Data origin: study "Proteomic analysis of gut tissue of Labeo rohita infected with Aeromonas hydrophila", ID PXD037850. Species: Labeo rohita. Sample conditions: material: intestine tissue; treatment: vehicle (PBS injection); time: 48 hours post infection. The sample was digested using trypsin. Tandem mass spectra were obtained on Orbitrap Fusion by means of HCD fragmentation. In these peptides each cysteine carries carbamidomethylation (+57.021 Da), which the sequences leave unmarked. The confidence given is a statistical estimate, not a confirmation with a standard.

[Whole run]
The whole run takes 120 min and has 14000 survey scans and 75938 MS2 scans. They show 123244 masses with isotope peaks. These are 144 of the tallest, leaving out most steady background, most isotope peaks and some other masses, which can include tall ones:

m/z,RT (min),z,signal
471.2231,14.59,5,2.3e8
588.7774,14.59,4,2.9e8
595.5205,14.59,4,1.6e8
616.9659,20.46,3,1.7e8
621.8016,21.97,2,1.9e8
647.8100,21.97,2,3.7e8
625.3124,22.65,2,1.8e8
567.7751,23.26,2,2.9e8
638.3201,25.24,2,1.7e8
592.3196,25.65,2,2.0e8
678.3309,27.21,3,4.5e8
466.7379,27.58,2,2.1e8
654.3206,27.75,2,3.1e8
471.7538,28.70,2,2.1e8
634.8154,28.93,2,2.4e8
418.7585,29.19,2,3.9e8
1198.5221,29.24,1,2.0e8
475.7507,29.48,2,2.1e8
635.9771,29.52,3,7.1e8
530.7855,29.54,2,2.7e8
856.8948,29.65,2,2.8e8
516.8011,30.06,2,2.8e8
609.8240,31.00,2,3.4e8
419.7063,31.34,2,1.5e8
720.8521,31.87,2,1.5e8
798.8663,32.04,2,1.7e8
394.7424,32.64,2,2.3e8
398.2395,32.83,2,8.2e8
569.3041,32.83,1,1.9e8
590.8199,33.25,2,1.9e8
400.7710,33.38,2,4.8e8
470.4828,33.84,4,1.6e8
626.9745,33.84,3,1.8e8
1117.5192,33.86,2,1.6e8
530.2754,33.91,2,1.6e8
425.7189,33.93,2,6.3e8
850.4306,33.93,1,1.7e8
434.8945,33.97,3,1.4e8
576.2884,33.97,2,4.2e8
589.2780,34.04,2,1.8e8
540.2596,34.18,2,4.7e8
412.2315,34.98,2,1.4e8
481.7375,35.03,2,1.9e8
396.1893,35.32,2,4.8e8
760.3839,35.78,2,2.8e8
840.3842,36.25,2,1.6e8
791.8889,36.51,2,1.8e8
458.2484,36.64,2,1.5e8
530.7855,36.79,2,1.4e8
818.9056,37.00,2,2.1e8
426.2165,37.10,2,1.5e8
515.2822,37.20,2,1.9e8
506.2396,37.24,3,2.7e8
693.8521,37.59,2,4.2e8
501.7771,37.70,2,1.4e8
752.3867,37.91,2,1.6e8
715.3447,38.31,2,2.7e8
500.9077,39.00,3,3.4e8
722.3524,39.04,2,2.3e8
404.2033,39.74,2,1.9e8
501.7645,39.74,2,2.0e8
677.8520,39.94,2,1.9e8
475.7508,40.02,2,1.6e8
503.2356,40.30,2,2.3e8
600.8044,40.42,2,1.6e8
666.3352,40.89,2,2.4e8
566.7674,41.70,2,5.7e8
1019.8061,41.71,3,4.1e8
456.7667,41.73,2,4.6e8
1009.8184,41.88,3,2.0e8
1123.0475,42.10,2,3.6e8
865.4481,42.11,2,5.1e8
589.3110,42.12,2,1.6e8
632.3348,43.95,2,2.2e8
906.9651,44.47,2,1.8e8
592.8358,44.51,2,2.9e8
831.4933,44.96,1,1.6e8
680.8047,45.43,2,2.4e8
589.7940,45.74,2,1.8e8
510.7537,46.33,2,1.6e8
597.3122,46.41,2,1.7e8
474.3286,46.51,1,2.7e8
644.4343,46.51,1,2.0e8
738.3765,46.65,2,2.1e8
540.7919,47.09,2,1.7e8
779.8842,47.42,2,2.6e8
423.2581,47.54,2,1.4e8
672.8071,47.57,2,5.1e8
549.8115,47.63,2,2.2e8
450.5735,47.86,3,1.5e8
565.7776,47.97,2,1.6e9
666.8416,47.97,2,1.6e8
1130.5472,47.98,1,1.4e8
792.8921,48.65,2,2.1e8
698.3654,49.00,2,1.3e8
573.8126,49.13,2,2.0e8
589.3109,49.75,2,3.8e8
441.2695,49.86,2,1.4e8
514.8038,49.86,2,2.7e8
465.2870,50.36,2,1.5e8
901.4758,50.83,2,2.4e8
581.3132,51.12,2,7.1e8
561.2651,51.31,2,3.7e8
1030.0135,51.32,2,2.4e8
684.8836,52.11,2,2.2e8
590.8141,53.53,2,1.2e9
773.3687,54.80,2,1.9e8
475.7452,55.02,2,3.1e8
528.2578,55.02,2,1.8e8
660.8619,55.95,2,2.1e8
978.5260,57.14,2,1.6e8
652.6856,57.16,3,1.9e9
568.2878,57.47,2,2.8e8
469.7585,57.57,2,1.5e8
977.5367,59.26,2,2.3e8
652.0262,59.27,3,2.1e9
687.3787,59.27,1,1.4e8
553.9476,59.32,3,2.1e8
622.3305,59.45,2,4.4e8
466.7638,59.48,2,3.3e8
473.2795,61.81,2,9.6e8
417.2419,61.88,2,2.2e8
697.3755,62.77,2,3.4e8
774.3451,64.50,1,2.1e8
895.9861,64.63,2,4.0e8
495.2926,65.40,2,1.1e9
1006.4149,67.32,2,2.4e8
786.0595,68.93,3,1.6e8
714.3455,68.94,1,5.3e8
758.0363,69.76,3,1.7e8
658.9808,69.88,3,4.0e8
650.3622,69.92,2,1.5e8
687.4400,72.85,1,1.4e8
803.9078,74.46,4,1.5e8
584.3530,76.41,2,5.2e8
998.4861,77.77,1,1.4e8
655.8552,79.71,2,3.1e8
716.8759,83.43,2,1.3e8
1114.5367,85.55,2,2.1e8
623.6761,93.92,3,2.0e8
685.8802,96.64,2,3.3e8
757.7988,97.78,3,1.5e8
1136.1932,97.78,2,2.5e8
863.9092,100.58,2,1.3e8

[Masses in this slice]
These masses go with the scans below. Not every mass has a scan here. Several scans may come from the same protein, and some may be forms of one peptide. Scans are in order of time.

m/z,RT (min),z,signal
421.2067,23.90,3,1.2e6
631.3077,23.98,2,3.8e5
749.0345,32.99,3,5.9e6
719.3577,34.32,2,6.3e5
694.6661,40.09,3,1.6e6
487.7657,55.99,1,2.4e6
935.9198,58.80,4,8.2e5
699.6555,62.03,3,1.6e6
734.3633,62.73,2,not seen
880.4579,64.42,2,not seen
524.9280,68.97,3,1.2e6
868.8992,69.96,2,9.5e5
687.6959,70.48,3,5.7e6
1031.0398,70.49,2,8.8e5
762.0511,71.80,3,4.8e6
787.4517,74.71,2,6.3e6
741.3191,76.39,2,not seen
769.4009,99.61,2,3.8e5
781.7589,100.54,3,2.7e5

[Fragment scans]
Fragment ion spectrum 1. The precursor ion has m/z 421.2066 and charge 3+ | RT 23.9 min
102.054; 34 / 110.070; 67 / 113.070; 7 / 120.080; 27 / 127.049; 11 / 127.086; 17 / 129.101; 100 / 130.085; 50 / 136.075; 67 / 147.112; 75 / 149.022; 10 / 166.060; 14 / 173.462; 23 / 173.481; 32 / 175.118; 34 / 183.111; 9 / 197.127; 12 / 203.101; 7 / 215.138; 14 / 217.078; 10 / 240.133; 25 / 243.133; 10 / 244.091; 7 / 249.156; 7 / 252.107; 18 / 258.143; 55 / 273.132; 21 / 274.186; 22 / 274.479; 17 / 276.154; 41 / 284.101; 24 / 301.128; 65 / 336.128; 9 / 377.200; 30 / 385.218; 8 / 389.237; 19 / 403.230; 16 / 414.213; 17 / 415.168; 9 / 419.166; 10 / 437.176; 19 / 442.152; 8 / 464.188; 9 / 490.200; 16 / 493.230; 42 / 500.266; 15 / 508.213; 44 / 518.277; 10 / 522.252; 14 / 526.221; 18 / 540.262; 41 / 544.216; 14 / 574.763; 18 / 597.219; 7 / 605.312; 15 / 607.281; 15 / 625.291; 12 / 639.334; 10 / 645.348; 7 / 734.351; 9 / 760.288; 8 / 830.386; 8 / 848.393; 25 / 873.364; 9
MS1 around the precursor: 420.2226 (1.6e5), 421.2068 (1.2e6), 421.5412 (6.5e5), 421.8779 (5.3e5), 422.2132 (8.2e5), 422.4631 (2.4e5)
Peak labels:
* 102.054 = imm. E
* 110.070 = imm. H
* 129.101 = y1-H2O
* 130.085 = y1-NH3
* 136.075 = imm. Y
* 147.112 = y1
* 249.156 = a2
* 258.143 = y2-H2O
* 276.154 = y2
* 389.237 = y3
* 414.213 = b3
* 415.168 = internal YHN
* 493.230 = y8++
* 500.266 = y4-H2O
* 518.277 = y4
* 544.216 = internal YHNE
* 574.763 = y9++
* 605.312 = y5
* 734.351 = y6
* 830.386 = y7-H2O
* 848.393 = y7
* 873.364 = b7
Plausible peptides:
- LYHNESEIEK [0.99]
Protein: Structural maintenance of chromosomes protein (ROHU_014118, A0A498NVU8)
Another precursor seems to contribute: ESHTAVVYTEK (3+), giving b2 217.078, y3 377.200, b5 526.221, y4 540.262, b6 625.291, y5 639.334

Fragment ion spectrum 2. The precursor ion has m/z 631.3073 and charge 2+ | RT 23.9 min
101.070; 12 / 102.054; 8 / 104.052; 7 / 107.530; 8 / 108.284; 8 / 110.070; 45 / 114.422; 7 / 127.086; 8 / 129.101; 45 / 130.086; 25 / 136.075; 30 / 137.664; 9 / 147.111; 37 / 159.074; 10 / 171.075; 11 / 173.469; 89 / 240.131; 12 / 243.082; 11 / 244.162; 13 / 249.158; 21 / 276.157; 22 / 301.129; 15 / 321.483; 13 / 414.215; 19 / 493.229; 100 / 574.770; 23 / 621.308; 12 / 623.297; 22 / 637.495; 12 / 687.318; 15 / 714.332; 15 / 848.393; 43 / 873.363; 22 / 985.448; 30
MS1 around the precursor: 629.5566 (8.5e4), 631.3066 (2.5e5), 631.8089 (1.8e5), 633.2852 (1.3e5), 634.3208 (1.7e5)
The same neutral mass as scan 1, at another charge and at about the same time. The peaks in common include that scan's b3, b7, y1, y2, y7, y8++ and y9++.
Peak labels:
* 102.054 = imm. E
* 110.070 = imm. H
* 129.101 = y1-H2O
* 130.086 = y1-NH3
* 136.075 = imm. Y
* 147.111 = y1
* 249.158 = a2
* 276.157 = y2
* 301.129 = internal YH
* 414.215 = b3
* 493.229 = y8++
* 574.770 = y9++
* 848.393 = y7
* 873.363 = b7
* 985.448 = y8
Plausible peptides:
- LYHNESEIEK [0.99]
Protein: Structural maintenance of chromosomes protein (ROHU_014118, A0A498NVU8)

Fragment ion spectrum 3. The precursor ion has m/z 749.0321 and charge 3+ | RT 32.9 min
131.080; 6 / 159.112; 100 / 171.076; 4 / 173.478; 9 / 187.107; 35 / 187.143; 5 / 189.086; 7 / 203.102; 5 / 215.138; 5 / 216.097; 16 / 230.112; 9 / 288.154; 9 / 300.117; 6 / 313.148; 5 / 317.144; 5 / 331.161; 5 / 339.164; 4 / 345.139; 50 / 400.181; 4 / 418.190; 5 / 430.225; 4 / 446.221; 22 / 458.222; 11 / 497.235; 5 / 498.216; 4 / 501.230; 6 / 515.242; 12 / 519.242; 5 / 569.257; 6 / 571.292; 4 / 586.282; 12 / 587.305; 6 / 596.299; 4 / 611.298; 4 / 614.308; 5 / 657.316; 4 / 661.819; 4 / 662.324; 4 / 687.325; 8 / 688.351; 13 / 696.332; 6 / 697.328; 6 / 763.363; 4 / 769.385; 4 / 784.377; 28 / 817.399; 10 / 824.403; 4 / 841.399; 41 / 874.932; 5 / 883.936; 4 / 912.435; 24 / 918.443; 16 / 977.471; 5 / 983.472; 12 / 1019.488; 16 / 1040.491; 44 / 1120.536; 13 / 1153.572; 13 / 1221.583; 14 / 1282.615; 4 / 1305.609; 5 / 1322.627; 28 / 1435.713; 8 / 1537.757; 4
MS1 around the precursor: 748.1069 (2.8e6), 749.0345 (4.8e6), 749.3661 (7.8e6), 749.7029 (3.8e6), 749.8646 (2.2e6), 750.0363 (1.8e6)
Peak labels: none
Plausible peptides: unassigned

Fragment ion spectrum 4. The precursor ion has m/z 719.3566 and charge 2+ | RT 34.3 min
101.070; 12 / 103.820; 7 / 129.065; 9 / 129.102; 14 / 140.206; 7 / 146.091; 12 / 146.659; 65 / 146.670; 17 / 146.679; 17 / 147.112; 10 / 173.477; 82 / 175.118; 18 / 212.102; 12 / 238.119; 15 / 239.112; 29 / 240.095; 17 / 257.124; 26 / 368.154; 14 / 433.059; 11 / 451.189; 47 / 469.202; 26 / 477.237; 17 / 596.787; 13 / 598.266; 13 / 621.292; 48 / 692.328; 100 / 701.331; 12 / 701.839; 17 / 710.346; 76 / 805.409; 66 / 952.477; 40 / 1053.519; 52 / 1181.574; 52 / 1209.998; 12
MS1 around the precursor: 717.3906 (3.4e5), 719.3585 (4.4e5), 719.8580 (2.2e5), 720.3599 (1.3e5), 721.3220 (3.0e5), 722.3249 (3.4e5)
Peak labels:
* 101.070 = a1
* 129.065 = internal AG
* 175.118 = y1
* 239.112 = b2-H2O
* 240.095 = b2-NH3
* 257.124 = b2
* 368.154 = b3-NH3
* 469.202 = b4-NH3
* 477.237 = y4
* 621.292 = y6
* 692.328 = y7
* 710.346 = precursor-H2O++
* 805.409 = y8
* 952.477 = y9
* 1053.519 = y10
* 1181.574 = y11
Plausible peptides:
- QQQTFIAGSSTNR [0.99]
Protein: Arrestin domain-containing 3-like protein (ROHU_024398, A0A498MJG9)

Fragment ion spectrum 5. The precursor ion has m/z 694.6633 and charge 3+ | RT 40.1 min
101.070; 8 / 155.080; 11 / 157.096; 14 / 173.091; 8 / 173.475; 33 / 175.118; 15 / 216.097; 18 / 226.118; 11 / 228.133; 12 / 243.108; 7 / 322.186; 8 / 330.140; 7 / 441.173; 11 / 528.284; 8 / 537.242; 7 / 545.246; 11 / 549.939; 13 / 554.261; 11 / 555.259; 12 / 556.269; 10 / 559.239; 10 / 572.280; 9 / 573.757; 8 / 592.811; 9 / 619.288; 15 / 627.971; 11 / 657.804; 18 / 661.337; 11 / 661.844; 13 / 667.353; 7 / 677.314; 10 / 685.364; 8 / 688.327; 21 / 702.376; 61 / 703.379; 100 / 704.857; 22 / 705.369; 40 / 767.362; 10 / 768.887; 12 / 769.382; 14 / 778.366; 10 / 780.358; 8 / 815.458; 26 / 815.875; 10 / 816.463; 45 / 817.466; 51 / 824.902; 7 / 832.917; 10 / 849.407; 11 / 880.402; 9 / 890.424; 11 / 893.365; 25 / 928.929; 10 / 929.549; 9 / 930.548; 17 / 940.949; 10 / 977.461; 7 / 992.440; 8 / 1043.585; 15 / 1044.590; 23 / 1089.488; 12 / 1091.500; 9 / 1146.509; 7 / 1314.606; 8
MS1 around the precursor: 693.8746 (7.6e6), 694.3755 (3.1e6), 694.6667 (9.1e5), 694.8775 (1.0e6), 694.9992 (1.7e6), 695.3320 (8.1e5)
Peak labels:
* 101.070 = imm. Q
* 173.091 = a2
* 175.118 = y1
* 528.284 = y9++
* 592.811 = y10++
* 661.337 = y11++
* 661.844 = y11++ isotope
* 688.327 = precursor-H2O+++
* 704.857 = y12++
* 768.887 = y13++
* 769.382 = y13++ isotope
* 832.917 = y14++
* 890.424 = y15++
* 940.949 = y16++
Plausible peptides:
- EATDQQSHEGEAALRPWR via the M+1 peak [0.90]
Protein: F-actin-capping protein subunit alpha (ROHU_011324, A0A498MZB2)

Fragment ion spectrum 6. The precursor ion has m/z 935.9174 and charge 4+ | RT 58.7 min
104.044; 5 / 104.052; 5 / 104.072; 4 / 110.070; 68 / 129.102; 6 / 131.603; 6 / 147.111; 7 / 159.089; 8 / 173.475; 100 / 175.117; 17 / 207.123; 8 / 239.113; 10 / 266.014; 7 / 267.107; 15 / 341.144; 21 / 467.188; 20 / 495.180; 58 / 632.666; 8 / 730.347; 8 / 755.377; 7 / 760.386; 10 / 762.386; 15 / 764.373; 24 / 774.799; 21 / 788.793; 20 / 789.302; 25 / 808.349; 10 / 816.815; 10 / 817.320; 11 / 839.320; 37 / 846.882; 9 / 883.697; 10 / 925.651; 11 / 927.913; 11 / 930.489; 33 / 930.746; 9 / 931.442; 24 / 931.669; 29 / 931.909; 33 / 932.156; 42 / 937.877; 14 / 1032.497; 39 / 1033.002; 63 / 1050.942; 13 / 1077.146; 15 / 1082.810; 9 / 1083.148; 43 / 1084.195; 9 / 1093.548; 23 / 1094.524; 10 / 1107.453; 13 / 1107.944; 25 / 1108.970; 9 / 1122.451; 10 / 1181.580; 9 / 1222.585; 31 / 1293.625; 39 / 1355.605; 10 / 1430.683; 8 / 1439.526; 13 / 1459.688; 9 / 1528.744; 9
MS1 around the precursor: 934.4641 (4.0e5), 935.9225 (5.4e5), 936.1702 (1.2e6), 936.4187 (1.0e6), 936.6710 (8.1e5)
Peak labels:
* 104.052 = imm. M
* 110.070 = imm. H
* 175.117 = y1
* 239.113 = internal HT
* 267.107 = internal EH
* 341.144 = internal PEN
* 495.180 = b4
* 755.377 = y13-H2O++
* 760.386 = y6
* 764.373 = y13++
* 788.793 = b14++
* 789.302 = b14++ isotope
* 839.320 = b15++
* 930.489 = y8
* 1032.497 = y18++
* 1033.002 = y18++ isotope
* 1082.810 = y29+++
* 1093.548 = y9
* 1107.453 = b20++
* 1222.585 = y10
* 1293.625 = y11
* 1430.683 = y12
* 1439.526 = b13
Plausible peptides:
- [Acetyl]-ADEHPDAEQSMEGHTPVPENPHAEYGLTENIQR [0.90]
Protein: Protein dpy-30 homolog (ROHU_011256, A0A498LQX0)

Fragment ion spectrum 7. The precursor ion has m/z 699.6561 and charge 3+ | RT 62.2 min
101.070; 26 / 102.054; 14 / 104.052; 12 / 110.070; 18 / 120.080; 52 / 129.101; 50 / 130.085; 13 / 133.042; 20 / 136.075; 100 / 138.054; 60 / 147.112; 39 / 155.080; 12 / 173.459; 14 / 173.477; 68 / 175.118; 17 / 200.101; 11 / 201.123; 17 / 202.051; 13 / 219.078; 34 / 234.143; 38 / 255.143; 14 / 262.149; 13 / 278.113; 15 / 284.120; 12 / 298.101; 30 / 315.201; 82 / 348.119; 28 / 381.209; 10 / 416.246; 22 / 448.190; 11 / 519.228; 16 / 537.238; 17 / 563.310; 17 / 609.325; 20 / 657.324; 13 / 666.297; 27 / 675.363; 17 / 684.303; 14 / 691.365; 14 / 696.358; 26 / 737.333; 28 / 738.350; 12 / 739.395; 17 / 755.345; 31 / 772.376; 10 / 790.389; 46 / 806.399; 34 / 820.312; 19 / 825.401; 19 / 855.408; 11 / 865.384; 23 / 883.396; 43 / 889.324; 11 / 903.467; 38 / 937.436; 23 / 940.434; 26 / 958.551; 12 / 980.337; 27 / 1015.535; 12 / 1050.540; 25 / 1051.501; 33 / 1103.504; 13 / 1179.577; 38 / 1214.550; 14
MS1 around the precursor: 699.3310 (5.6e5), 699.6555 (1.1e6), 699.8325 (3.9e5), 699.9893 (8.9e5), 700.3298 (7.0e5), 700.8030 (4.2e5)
Peak labels:
* 101.070 = imm. Q
* 102.054 = a1
* 104.052 = imm. M
* 110.070 = imm. H
* 120.080 = imm. F
* 129.101 = y1-H2O
* 130.085 = y1-NH3
* 136.075 = imm. Y
* 147.112 = y1
* 200.101 = internal AQ
* 201.123 = y2-NH3
* 278.113 = internal YN
* 315.201 = y3
* 416.246 = y4
* 448.190 = b5-H2O
* 519.228 = b6-H2O
* 537.238 = b6
* 563.310 = y5
* 666.297 = b7-H2O
* 684.303 = b7
* 691.365 = y6
* 737.333 = b8-H2O
* 755.345 = b8
* 806.399 = y7
* 855.408 = a9
* 865.384 = b9-H2O
* 883.396 = b9
* 937.436 = y8
* 1214.550 = y10
Plausible peptides:
- EGAAHAFAQYNMDQFTPAK [0.99]
Protein: F-actin-capping protein subunit alpha (ROHU_011324, A0A498MZB2)

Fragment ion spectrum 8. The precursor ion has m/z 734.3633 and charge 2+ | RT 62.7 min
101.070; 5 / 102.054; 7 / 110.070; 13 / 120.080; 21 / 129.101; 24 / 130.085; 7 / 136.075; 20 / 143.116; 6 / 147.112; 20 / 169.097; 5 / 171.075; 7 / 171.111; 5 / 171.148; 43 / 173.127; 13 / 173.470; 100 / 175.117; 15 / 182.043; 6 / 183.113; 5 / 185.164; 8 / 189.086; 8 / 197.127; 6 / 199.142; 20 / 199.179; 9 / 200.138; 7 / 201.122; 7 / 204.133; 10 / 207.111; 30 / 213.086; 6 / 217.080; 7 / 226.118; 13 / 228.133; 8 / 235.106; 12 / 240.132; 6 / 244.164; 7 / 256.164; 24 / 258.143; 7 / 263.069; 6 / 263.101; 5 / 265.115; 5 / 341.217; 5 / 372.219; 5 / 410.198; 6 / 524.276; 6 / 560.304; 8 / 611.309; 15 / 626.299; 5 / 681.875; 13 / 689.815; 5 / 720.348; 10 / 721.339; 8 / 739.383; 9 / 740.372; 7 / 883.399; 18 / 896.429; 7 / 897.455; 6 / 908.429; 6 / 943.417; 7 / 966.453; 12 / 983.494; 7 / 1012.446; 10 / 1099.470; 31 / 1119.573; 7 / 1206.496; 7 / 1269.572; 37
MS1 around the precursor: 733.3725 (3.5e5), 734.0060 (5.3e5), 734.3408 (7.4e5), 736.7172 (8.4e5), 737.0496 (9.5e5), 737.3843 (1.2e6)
Peak labels:
* 102.054 = imm. E
* 129.101 = y1-H2O
* 130.085 = y1-NH3
* 136.075 = imm. Y
* 147.112 = y1
* 171.148 = a2
* 199.142 = b2
* 256.164 = b3
* 258.143 = y2-H2O
* 720.348 = y6
* 883.399 = y7
* 1012.446 = y8
* 1099.470 = y9
* 1269.572 = y11
Plausible peptides:
- VVGLSEYSDELEK [0.95]
Protein: Structural maintenance of chromosomes protein (ROHU_014118, A0A498NVU8)

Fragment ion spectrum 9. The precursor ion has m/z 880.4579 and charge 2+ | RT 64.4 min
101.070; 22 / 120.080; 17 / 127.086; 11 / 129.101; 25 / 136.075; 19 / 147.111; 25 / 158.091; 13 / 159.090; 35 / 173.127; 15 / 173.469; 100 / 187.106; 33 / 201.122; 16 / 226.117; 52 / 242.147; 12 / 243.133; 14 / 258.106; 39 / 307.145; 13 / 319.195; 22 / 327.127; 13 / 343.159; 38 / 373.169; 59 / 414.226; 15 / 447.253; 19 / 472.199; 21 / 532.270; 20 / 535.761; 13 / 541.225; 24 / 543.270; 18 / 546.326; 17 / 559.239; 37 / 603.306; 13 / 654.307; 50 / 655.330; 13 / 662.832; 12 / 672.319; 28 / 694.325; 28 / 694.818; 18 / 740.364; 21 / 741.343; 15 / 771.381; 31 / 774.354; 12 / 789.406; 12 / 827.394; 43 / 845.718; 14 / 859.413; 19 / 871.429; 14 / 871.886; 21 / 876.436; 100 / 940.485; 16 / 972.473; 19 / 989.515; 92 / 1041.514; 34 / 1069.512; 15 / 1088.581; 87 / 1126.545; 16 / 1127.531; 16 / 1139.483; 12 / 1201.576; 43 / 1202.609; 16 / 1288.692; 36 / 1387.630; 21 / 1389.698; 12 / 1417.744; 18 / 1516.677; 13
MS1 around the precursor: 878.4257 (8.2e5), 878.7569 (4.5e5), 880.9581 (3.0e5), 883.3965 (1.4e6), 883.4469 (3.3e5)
Peak labels:
* 101.070 = imm. Q
* 129.101 = y1-H2O
* 147.111 = y1
* 187.106 = a2
* 201.122 = y2-NH3
* 258.106 = internal QE
* 319.195 = y3
* 343.159 = b3
* 447.253 = y4
* 472.199 = b4
* 541.225 = b5-H2O
* 546.326 = y5
* 559.239 = b5
* 654.307 = b6-H2O
* 672.319 = b6
* 771.381 = b7
* 789.406 = y7
* 859.413 = y8-NH3
* 876.436 = y8
* 989.515 = y9
* 1088.581 = y10
* 1288.692 = y12
* 1417.744 = y13
Plausible peptides:
- DVQESLVISNEVQTAK [0.99]
Protein: F-actin-capping protein subunit alpha (ROHU_011324, A0A498MZB2)

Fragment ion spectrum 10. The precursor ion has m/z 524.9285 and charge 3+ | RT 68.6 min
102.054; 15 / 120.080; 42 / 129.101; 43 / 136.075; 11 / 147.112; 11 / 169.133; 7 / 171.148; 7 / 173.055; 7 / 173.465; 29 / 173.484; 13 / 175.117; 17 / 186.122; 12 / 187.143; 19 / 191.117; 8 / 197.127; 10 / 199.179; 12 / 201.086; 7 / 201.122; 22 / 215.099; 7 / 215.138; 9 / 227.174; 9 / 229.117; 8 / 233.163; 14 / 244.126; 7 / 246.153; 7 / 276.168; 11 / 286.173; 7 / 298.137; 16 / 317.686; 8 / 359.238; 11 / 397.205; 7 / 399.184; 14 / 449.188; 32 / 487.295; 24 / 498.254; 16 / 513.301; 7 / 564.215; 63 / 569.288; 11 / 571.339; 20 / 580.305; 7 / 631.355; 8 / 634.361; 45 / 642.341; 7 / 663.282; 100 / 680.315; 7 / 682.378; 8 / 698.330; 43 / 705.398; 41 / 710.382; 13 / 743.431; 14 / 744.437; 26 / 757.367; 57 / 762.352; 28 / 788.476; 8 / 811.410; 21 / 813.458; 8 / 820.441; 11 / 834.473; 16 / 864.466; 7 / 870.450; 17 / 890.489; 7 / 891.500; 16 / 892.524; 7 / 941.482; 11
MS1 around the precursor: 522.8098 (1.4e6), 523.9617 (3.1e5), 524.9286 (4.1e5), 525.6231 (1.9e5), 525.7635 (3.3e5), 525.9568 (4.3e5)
Peak labels:
* 102.054 = imm. E
* 175.117 = y1
* 298.137 = internal PAE
* 397.205 = internal PAEV
* 399.184 = b4
* 449.188 = y3
* 498.254 = b5
* 564.215 = y4
* 569.288 = b6
* 663.282 = y5
* 680.315 = b7-H2O
* 698.330 = b7
* 762.352 = y6
* 811.410 = b8
Plausible peptides:
- TPAEVAELVVDNCR [0.99]
Protein: Acidic leucine-rich nuclear phosphoprotein 32 family member (ROHU_020723, A0A498N3E4)
Another precursor seems to contribute: KLEAAEDIAFQLAR (3+), giving y2 246.153, y3 359.238, y4 487.295, b5 513.301, y5 634.361, b6 642.341, y6 705.398, b7 757.367, b8 870.450, b9 941.482

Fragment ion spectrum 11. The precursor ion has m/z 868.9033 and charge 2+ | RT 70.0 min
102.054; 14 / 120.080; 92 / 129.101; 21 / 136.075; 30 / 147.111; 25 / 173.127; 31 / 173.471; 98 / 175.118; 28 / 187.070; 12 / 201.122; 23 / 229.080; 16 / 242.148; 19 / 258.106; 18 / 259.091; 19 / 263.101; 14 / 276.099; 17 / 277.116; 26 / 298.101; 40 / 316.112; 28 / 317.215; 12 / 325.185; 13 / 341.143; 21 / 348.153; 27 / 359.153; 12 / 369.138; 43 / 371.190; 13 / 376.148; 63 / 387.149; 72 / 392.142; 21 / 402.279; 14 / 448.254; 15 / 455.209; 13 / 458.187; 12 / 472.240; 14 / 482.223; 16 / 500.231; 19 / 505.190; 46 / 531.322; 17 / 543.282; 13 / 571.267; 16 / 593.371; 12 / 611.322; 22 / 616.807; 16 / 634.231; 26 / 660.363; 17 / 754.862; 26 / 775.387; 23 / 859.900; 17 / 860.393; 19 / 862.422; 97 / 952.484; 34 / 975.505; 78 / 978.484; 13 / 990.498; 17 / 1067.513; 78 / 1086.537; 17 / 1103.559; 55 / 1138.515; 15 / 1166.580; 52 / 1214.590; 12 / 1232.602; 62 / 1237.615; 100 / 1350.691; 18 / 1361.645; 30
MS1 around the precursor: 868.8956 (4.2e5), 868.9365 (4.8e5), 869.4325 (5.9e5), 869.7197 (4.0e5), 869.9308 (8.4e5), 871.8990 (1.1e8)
Peak labels:
* 102.054 = imm. E
* 120.080 = imm. F
* 173.127 = internal LS-CO
* 175.118 = y1
* 201.122 = internal LS
* 229.080 = b2
* 242.148 = internal QL
* 258.106 = internal EQ
* 259.091 = internal EE
* 263.101 = internal DF
* 277.116 = internal FE
* 348.153 = a3
* 371.190 = internal EQL
* 376.148 = b3
* 392.142 = internal DFE
* 402.279 = y3
* 505.190 = b4
* 531.322 = y4
* 543.282 = y9-H2O++
* 616.807 = y10++
* 634.231 = b5
* 660.363 = y5
* 754.862 = y12++
* 775.387 = y6
* 862.422 = y7
* 975.505 = y8
* 1086.537 = y9-NH3
* 1103.559 = y9
* 1214.590 = y10-H2O
* 1232.602 = y10
* 1361.645 = y11
Plausible peptides:
- [Acetyl]-ADFEEQLSDEEKVR [0.99]
Protein: F-actin-capping protein subunit alpha (ROHU_011324, A0A498MZB2)
Another precursor seems to contribute: EADAIAVDGGQVYMAVK (2+), giving y1 147.111, b3 316.112, y3 317.215, b4 387.149, y4 448.254, b5 500.231, b6 571.267, y5 611.322, y9 952.484, y10 1067.513, y11 1166.580, y12 1237.615, y13 1350.691

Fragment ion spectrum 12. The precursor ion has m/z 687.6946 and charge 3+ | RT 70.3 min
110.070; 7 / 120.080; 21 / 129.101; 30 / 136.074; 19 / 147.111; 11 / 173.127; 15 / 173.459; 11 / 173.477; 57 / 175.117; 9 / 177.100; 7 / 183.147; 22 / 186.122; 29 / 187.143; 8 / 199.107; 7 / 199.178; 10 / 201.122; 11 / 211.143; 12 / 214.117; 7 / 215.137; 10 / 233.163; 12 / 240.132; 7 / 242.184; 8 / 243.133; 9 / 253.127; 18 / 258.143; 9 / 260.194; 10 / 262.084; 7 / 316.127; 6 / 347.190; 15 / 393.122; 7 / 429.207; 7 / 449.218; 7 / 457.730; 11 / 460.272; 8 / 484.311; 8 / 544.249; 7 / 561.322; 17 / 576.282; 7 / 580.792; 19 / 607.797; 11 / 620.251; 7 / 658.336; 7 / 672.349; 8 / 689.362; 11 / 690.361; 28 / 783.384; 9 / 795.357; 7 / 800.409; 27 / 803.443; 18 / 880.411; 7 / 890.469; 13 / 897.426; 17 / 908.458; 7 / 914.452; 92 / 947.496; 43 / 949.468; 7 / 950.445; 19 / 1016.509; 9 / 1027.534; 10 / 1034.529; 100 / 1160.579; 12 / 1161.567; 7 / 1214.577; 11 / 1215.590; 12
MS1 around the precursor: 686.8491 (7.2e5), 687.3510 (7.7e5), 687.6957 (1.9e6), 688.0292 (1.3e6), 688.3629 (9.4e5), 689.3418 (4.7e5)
Peak labels:
* 129.101 = y1-H2O
* 147.111 = y1
* 173.127 = internal LS-CO
* 187.143 = internal TL-CO
* 201.122 = internal LS
* 215.137 = internal TL
* 242.184 = b2
* 243.133 = internal LE
* 258.143 = y2-H2O
* 347.190 = y3
* 429.207 = internal NNIS
* 449.218 = b8-NH3++
* 457.730 = b8++
* 460.272 = y4
* 484.311 = b4
* 561.322 = y5
* 672.349 = y6-H2O
* 690.361 = y6
* 783.384 = b7-NH3
* 800.409 = b7
* 803.443 = y7
* 890.469 = y8
* 897.426 = b8-NH3
* 914.452 = b8
* 947.496 = y9
* 949.468 = b18-NH3++
* 1016.509 = y10-H2O
* 1027.534 = b9
* 1034.529 = y10
Plausible peptides:
- KLELSDNNISGSLETLAEK [0.99]
Protein: Acidic leucine-rich nuclear phosphoprotein 32 family member (ROHU_020723, A0A498N3E4)

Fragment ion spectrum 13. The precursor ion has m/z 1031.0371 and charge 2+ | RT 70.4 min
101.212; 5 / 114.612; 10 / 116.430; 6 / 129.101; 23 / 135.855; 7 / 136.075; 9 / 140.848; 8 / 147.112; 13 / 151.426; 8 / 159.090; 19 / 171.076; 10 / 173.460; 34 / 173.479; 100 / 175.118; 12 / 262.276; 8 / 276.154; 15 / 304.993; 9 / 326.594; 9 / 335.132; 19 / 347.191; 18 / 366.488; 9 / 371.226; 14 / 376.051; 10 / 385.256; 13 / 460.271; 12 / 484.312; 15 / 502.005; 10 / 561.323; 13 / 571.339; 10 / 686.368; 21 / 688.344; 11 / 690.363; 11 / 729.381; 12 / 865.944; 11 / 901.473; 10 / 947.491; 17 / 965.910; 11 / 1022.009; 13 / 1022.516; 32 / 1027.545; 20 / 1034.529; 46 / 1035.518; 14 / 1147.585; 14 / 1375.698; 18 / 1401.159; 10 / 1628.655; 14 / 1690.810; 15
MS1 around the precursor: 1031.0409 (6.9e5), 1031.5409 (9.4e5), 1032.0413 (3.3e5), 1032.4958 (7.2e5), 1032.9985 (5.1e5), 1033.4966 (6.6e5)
The same neutral mass as scan 12, in a different charge state and at about the same time. The peaks in common include that scan's b9, y1, y3, y4, y5, y6, y9 and y10.
Peak labels:
* 129.101 = y1-H2O
* 147.112 = y1
* 276.154 = y2
* 347.191 = y3
* 371.226 = b3
* 460.271 = y4
* 484.312 = b4
* 561.323 = y5
* 571.339 = b5
* 686.368 = b6
* 688.344 = y13++
* 690.363 = y6
* 947.491 = y9
* 1022.516 = precursor-NH3++
* 1027.545 = b9
* 1034.529 = y10
* 1375.698 = y13
Plausible peptides:
- KLELSDNNISGSLETLAEK [0.99]
Protein: Acidic leucine-rich nuclear phosphoprotein 32 family member (ROHU_020723, A0A498N3E4)

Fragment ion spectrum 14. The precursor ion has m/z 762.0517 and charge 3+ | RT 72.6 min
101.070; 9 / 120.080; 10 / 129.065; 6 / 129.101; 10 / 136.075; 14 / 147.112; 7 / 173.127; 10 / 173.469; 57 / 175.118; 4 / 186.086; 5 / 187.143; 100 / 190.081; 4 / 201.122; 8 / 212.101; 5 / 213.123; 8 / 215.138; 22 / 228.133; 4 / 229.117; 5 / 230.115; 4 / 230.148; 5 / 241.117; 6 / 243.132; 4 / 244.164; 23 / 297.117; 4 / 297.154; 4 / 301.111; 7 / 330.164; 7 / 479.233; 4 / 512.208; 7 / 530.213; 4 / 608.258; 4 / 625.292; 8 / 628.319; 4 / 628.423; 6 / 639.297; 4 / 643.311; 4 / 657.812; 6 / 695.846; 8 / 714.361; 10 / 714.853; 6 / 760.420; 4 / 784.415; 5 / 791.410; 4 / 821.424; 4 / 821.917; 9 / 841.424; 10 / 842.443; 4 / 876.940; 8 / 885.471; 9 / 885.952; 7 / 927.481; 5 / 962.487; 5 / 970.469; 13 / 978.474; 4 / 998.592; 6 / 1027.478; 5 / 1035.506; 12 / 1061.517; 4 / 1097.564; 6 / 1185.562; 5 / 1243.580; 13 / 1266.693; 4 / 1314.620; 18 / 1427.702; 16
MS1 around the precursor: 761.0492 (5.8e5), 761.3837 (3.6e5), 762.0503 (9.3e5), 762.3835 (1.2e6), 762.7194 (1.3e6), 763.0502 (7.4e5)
Peak labels:
* 101.070 = imm. Q
* 120.080 = imm. F
* 129.101 = y1-H2O
* 147.112 = y1
* 186.086 = internal GQ
* 187.143 = a2
* 201.122 = internal ID-CO
* 215.138 = b2
* 229.117 = internal ID
* 243.132 = internal IE
* 244.164 = y2
* 301.111 = internal DGQ
* 330.164 = b3
* 625.292 = b6-H2O
* 657.812 = y11++
* 714.361 = y12++
* 784.415 = y6
* 821.424 = y14++
* 841.424 = y7
* 876.940 = y15-NH3++
* 970.469 = y8
* 1035.506 = y18++
* 1243.580 = y10
* 1314.620 = y11
* 1427.702 = y12
Plausible peptides:
- TIDGQQTIIACIEGHQFQPK [0.99]
Protein: F-actin-capping protein subunit alpha (ROHU_011324, A0A498MZB2)

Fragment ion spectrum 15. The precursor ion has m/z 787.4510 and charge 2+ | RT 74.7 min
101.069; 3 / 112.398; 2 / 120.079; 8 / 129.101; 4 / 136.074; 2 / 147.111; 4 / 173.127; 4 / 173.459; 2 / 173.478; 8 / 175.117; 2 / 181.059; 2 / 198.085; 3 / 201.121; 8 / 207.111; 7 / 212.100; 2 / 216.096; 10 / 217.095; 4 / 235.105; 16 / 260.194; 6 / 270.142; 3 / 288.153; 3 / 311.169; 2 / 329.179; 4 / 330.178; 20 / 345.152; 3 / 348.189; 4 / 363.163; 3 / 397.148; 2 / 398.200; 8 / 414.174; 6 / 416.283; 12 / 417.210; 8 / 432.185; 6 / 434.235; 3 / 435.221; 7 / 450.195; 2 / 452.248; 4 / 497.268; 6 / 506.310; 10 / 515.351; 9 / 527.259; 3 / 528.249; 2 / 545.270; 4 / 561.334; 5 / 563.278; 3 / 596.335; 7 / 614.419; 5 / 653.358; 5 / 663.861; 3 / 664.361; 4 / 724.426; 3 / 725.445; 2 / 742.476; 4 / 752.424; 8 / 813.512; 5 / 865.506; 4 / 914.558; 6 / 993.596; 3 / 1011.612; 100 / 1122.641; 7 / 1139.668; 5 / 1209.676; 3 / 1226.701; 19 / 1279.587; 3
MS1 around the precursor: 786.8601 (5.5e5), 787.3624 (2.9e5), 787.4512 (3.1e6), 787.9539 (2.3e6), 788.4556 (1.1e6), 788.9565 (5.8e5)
Peak labels:
* 101.069 = imm. Q
* 120.079 = imm. F
* 129.101 = y1-H2O
* 147.111 = y1
* 173.127 = internal SI-CO
* 198.085 = internal SQ-H2O
* 201.121 = internal SI
* 207.111 = a2
* 216.096 = internal SQ
* 217.095 = b2-H2O
* 235.105 = b2
* 260.194 = y2
* 270.142 = internal PTA
* 288.153 = internal SIS
* 311.169 = internal ISQ-H2O
* 329.179 = internal ISQ
* 330.178 = b3-H2O
* 348.189 = b3
* 398.200 = internal QPTA
* 416.283 = y4
* 417.210 = b4-H2O
* 435.221 = b4
* 497.268 = internal PTAQV
* 506.310 = y10++
* 515.351 = y5
* 545.270 = b5-H2O
* 561.334 = y11-H2O++
* 563.278 = b5
* 596.335 = internal PTAQVV
* 614.419 = y6
* 725.445 = y7-NH3
* 742.476 = y7
* 813.512 = y8
* 914.558 = y9
* 993.596 = y10-H2O
* 1011.612 = y10
* 1122.641 = y11-NH3
* 1139.668 = y11
* 1209.676 = y12-NH3
* 1226.701 = y12
Plausible peptides:
- FSISQPTAQVVGVLK [0.99]
Protein: F-actin-capping protein subunit alpha (ROHU_011324, A0A498MZB2)

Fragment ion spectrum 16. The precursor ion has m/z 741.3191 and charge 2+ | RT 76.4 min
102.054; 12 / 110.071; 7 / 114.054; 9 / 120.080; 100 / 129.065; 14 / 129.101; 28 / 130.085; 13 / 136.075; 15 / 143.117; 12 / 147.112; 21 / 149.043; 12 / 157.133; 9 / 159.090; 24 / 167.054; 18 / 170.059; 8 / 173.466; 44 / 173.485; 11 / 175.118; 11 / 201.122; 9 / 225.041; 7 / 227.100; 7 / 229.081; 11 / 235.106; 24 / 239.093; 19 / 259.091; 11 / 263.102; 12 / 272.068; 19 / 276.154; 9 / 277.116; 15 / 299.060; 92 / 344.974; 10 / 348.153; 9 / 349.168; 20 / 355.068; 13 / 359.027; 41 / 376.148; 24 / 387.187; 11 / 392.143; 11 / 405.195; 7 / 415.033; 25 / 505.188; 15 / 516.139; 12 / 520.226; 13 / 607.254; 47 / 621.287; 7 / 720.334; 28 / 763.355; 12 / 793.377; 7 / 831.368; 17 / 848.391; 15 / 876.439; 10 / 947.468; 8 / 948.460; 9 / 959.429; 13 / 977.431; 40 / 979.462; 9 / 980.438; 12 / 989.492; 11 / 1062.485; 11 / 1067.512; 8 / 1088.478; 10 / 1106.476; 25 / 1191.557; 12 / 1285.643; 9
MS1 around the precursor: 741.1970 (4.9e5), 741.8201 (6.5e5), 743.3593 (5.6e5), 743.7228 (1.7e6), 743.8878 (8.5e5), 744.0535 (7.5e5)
Relative to scan 11, this peptide measures about 255.17 Da lighter. The peaks in common include that scan's b2, b3 and b4. Moved by the same mass: scan 11's y3 to 147.112 (y1 here), y4 to 276.154 (y2 here), y5 to 405.195 (y3 here), y6 to 520.226 (y4 here), y7 to 607.254 (y5 here).
Peak labels:
* 102.054 = imm. E
* 114.054 = b1
* 120.080 = imm. F
* 129.101 = y1-H2O
* 130.085 = y1-NH3
* 147.112 = y1
* 229.081 = b2
* 276.154 = y2
* 348.153 = a3
* 376.148 = b3
* 387.187 = y3-H2O
* 392.143 = internal DFE
* 405.195 = y3
* 505.188 = b4
* 520.226 = y4
* 607.254 = y5
* 720.334 = y6
* 831.368 = y7-NH3
* 848.391 = y7
* 959.429 = y8-H2O
* 977.431 = y8
* 1088.478 = y9-H2O
* 1106.476 = y9
Plausible peptides:
- [Acetyl]-ADFEEQLSDEEK [0.99]
Protein: F-actin-capping protein subunit alpha (ROHU_011324, A0A498MZB2)

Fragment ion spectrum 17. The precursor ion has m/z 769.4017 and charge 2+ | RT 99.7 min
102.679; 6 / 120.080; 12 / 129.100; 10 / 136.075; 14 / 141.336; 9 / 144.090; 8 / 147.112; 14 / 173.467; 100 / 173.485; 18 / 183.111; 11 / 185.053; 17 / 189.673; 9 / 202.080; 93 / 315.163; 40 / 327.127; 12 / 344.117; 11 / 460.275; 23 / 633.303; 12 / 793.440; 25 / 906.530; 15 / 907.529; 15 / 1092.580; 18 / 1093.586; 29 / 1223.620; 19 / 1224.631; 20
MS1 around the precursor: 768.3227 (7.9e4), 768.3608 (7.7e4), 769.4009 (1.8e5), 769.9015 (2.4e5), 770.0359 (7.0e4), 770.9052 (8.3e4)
Peak labels:
* 120.080 = imm. F
* 129.100 = y1-H2O
* 147.112 = y1
* 185.053 = b2-NH3
* 202.080 = b2
* 315.163 = b3
* 460.275 = y4
* 793.440 = y7
* 906.530 = y8
* 907.529 = y8 isotope
* 1092.580 = y10
* 1223.620 = y11
* 1224.631 = y11 isotope
Plausible peptides:
- SNLMDAISFVLAEK [0.99]
Protein: Structural maintenance of chromosomes protein (ROHU_014118, A0A498NVU8)

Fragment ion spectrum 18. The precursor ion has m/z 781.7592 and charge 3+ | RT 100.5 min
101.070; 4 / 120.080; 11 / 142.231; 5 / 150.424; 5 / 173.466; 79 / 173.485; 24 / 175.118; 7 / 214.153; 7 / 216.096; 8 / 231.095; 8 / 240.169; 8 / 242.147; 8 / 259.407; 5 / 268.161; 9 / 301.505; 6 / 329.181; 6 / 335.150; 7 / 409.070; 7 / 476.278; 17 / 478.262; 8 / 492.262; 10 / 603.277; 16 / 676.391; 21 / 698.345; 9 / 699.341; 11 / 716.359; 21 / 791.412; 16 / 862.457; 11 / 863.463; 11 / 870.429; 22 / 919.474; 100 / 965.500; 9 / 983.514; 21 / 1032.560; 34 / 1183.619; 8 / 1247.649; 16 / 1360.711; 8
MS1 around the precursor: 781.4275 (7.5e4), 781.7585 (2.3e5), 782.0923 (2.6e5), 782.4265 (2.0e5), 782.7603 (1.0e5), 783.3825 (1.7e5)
Peak labels:
* 101.070 = a1
* 175.118 = y1
* 214.153 = a2
* 216.096 = internal SQ
* 231.095 = internal TE
* 242.147 = b2
* 268.161 = internal LPG
* 329.181 = internal LSQ
* 476.278 = y4
* 603.277 = b5
* 676.391 = y6
* 698.345 = b6-H2O
* 716.359 = b6
* 791.412 = y7
* 862.457 = y8
* 863.463 = y8 isotope
* 870.429 = b8
* 919.474 = y9
* 965.500 = b9-H2O
* 983.514 = b9
* 1032.560 = y10
* 1183.619 = b11
* 1247.649 = y12
Plausible peptides:
- QLTEMLPGILSQLGADSLTSLR [0.99]
Protein: Transcription factor BTF3 (ROHU_016526, A0A498NJ63)

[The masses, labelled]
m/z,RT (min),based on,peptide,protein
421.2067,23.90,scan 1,LYHNESEIEK,Structural maintenance of chromosomes protein (A0A498NVU8)
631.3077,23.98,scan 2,LYHNESEIEK,Structural maintenance of chromosomes protein (A0A498NVU8)
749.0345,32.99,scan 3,unlabelled,-
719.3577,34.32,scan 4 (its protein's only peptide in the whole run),QQQTFIAGSSTNR,Arrestin domain-containing 3-like protein (A0A498MJG9) (rests on one peptide)
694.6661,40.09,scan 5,EATDQQSHEGEAALRPWR via the M+1 peak,F-actin-capping protein subunit alpha (A0A498MZB2)
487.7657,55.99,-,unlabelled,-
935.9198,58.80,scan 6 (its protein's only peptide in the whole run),[Acetyl]-ADEHPDAEQSMEGHTPVPENPHAEYGLTENIQR,Protein dpy-30 homolog (A0A498LQX0) (rests on one peptide)
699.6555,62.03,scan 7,EGAAHAFAQYNMDQFTPAK,F-actin-capping protein subunit alpha (A0A498MZB2)
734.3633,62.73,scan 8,VVGLSEYSDELEK,Structural maintenance of chromosomes protein (A0A498NVU8)
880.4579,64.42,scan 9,DVQESLVISNEVQTAK,F-actin-capping protein subunit alpha (A0A498MZB2)
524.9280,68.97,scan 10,TPAEVAELVVDNCR,Acidic leucine-rich nuclear phosphoprotein 32 family member (A0A498N3E4)
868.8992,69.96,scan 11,[Acetyl]-ADFEEQLSDEEKVR,F-actin-capping protein subunit alpha (A0A498MZB2)
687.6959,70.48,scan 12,KLELSDNNISGSLETLAEK,Acidic leucine-rich nuclear phosphoprotein 32 family member (A0A498N3E4)
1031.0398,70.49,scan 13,KLELSDNNISGSLETLAEK,Acidic leucine-rich nuclear phosphoprotein 32 family member (A0A498N3E4)
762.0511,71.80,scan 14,TIDGQQTIIACIEGHQFQPK,F-actin-capping protein subunit alpha (A0A498MZB2)
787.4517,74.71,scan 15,FSISQPTAQVVGVLK,F-actin-capping protein subunit alpha (A0A498MZB2)
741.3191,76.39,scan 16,[Acetyl]-ADFEEQLSDEEK,F-actin-capping protein subunit alpha (A0A498MZB2)
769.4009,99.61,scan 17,SNLMDAISFVLAEK,Structural maintenance of chromosomes protein (A0A498NVU8)
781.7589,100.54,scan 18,QLTEMLPGILSQLGADSLTSLR,Transcription factor BTF3 (A0A498NJ63)

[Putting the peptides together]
- Scans 1, 2, 8 and 17: 3 peptides of Structural maintenance of chromosomes protein (ROHU_014118, A0A498NVU8). These scans cover residues 39-52, 111-123 and 228-237 of its 1223 residues.
- Scans 5, 7, 9, 11, 14, 15 and 16: 7 peptides of F-actin-capping protein subunit alpha (ROHU_011324, A0A498MZB2). These scans cover residues 2-15, 48-66, 104-121, 147-166, 179-193 and 211-226 of its 286 residues.
- Scans 10, 12 and 13: 2 peptides of Acidic leucine-rich nuclear phosphoprotein 32 family member (ROHU_020723, A0A498N3E4). These scans cover residues 15-28 and 68-86 of its 195 residues.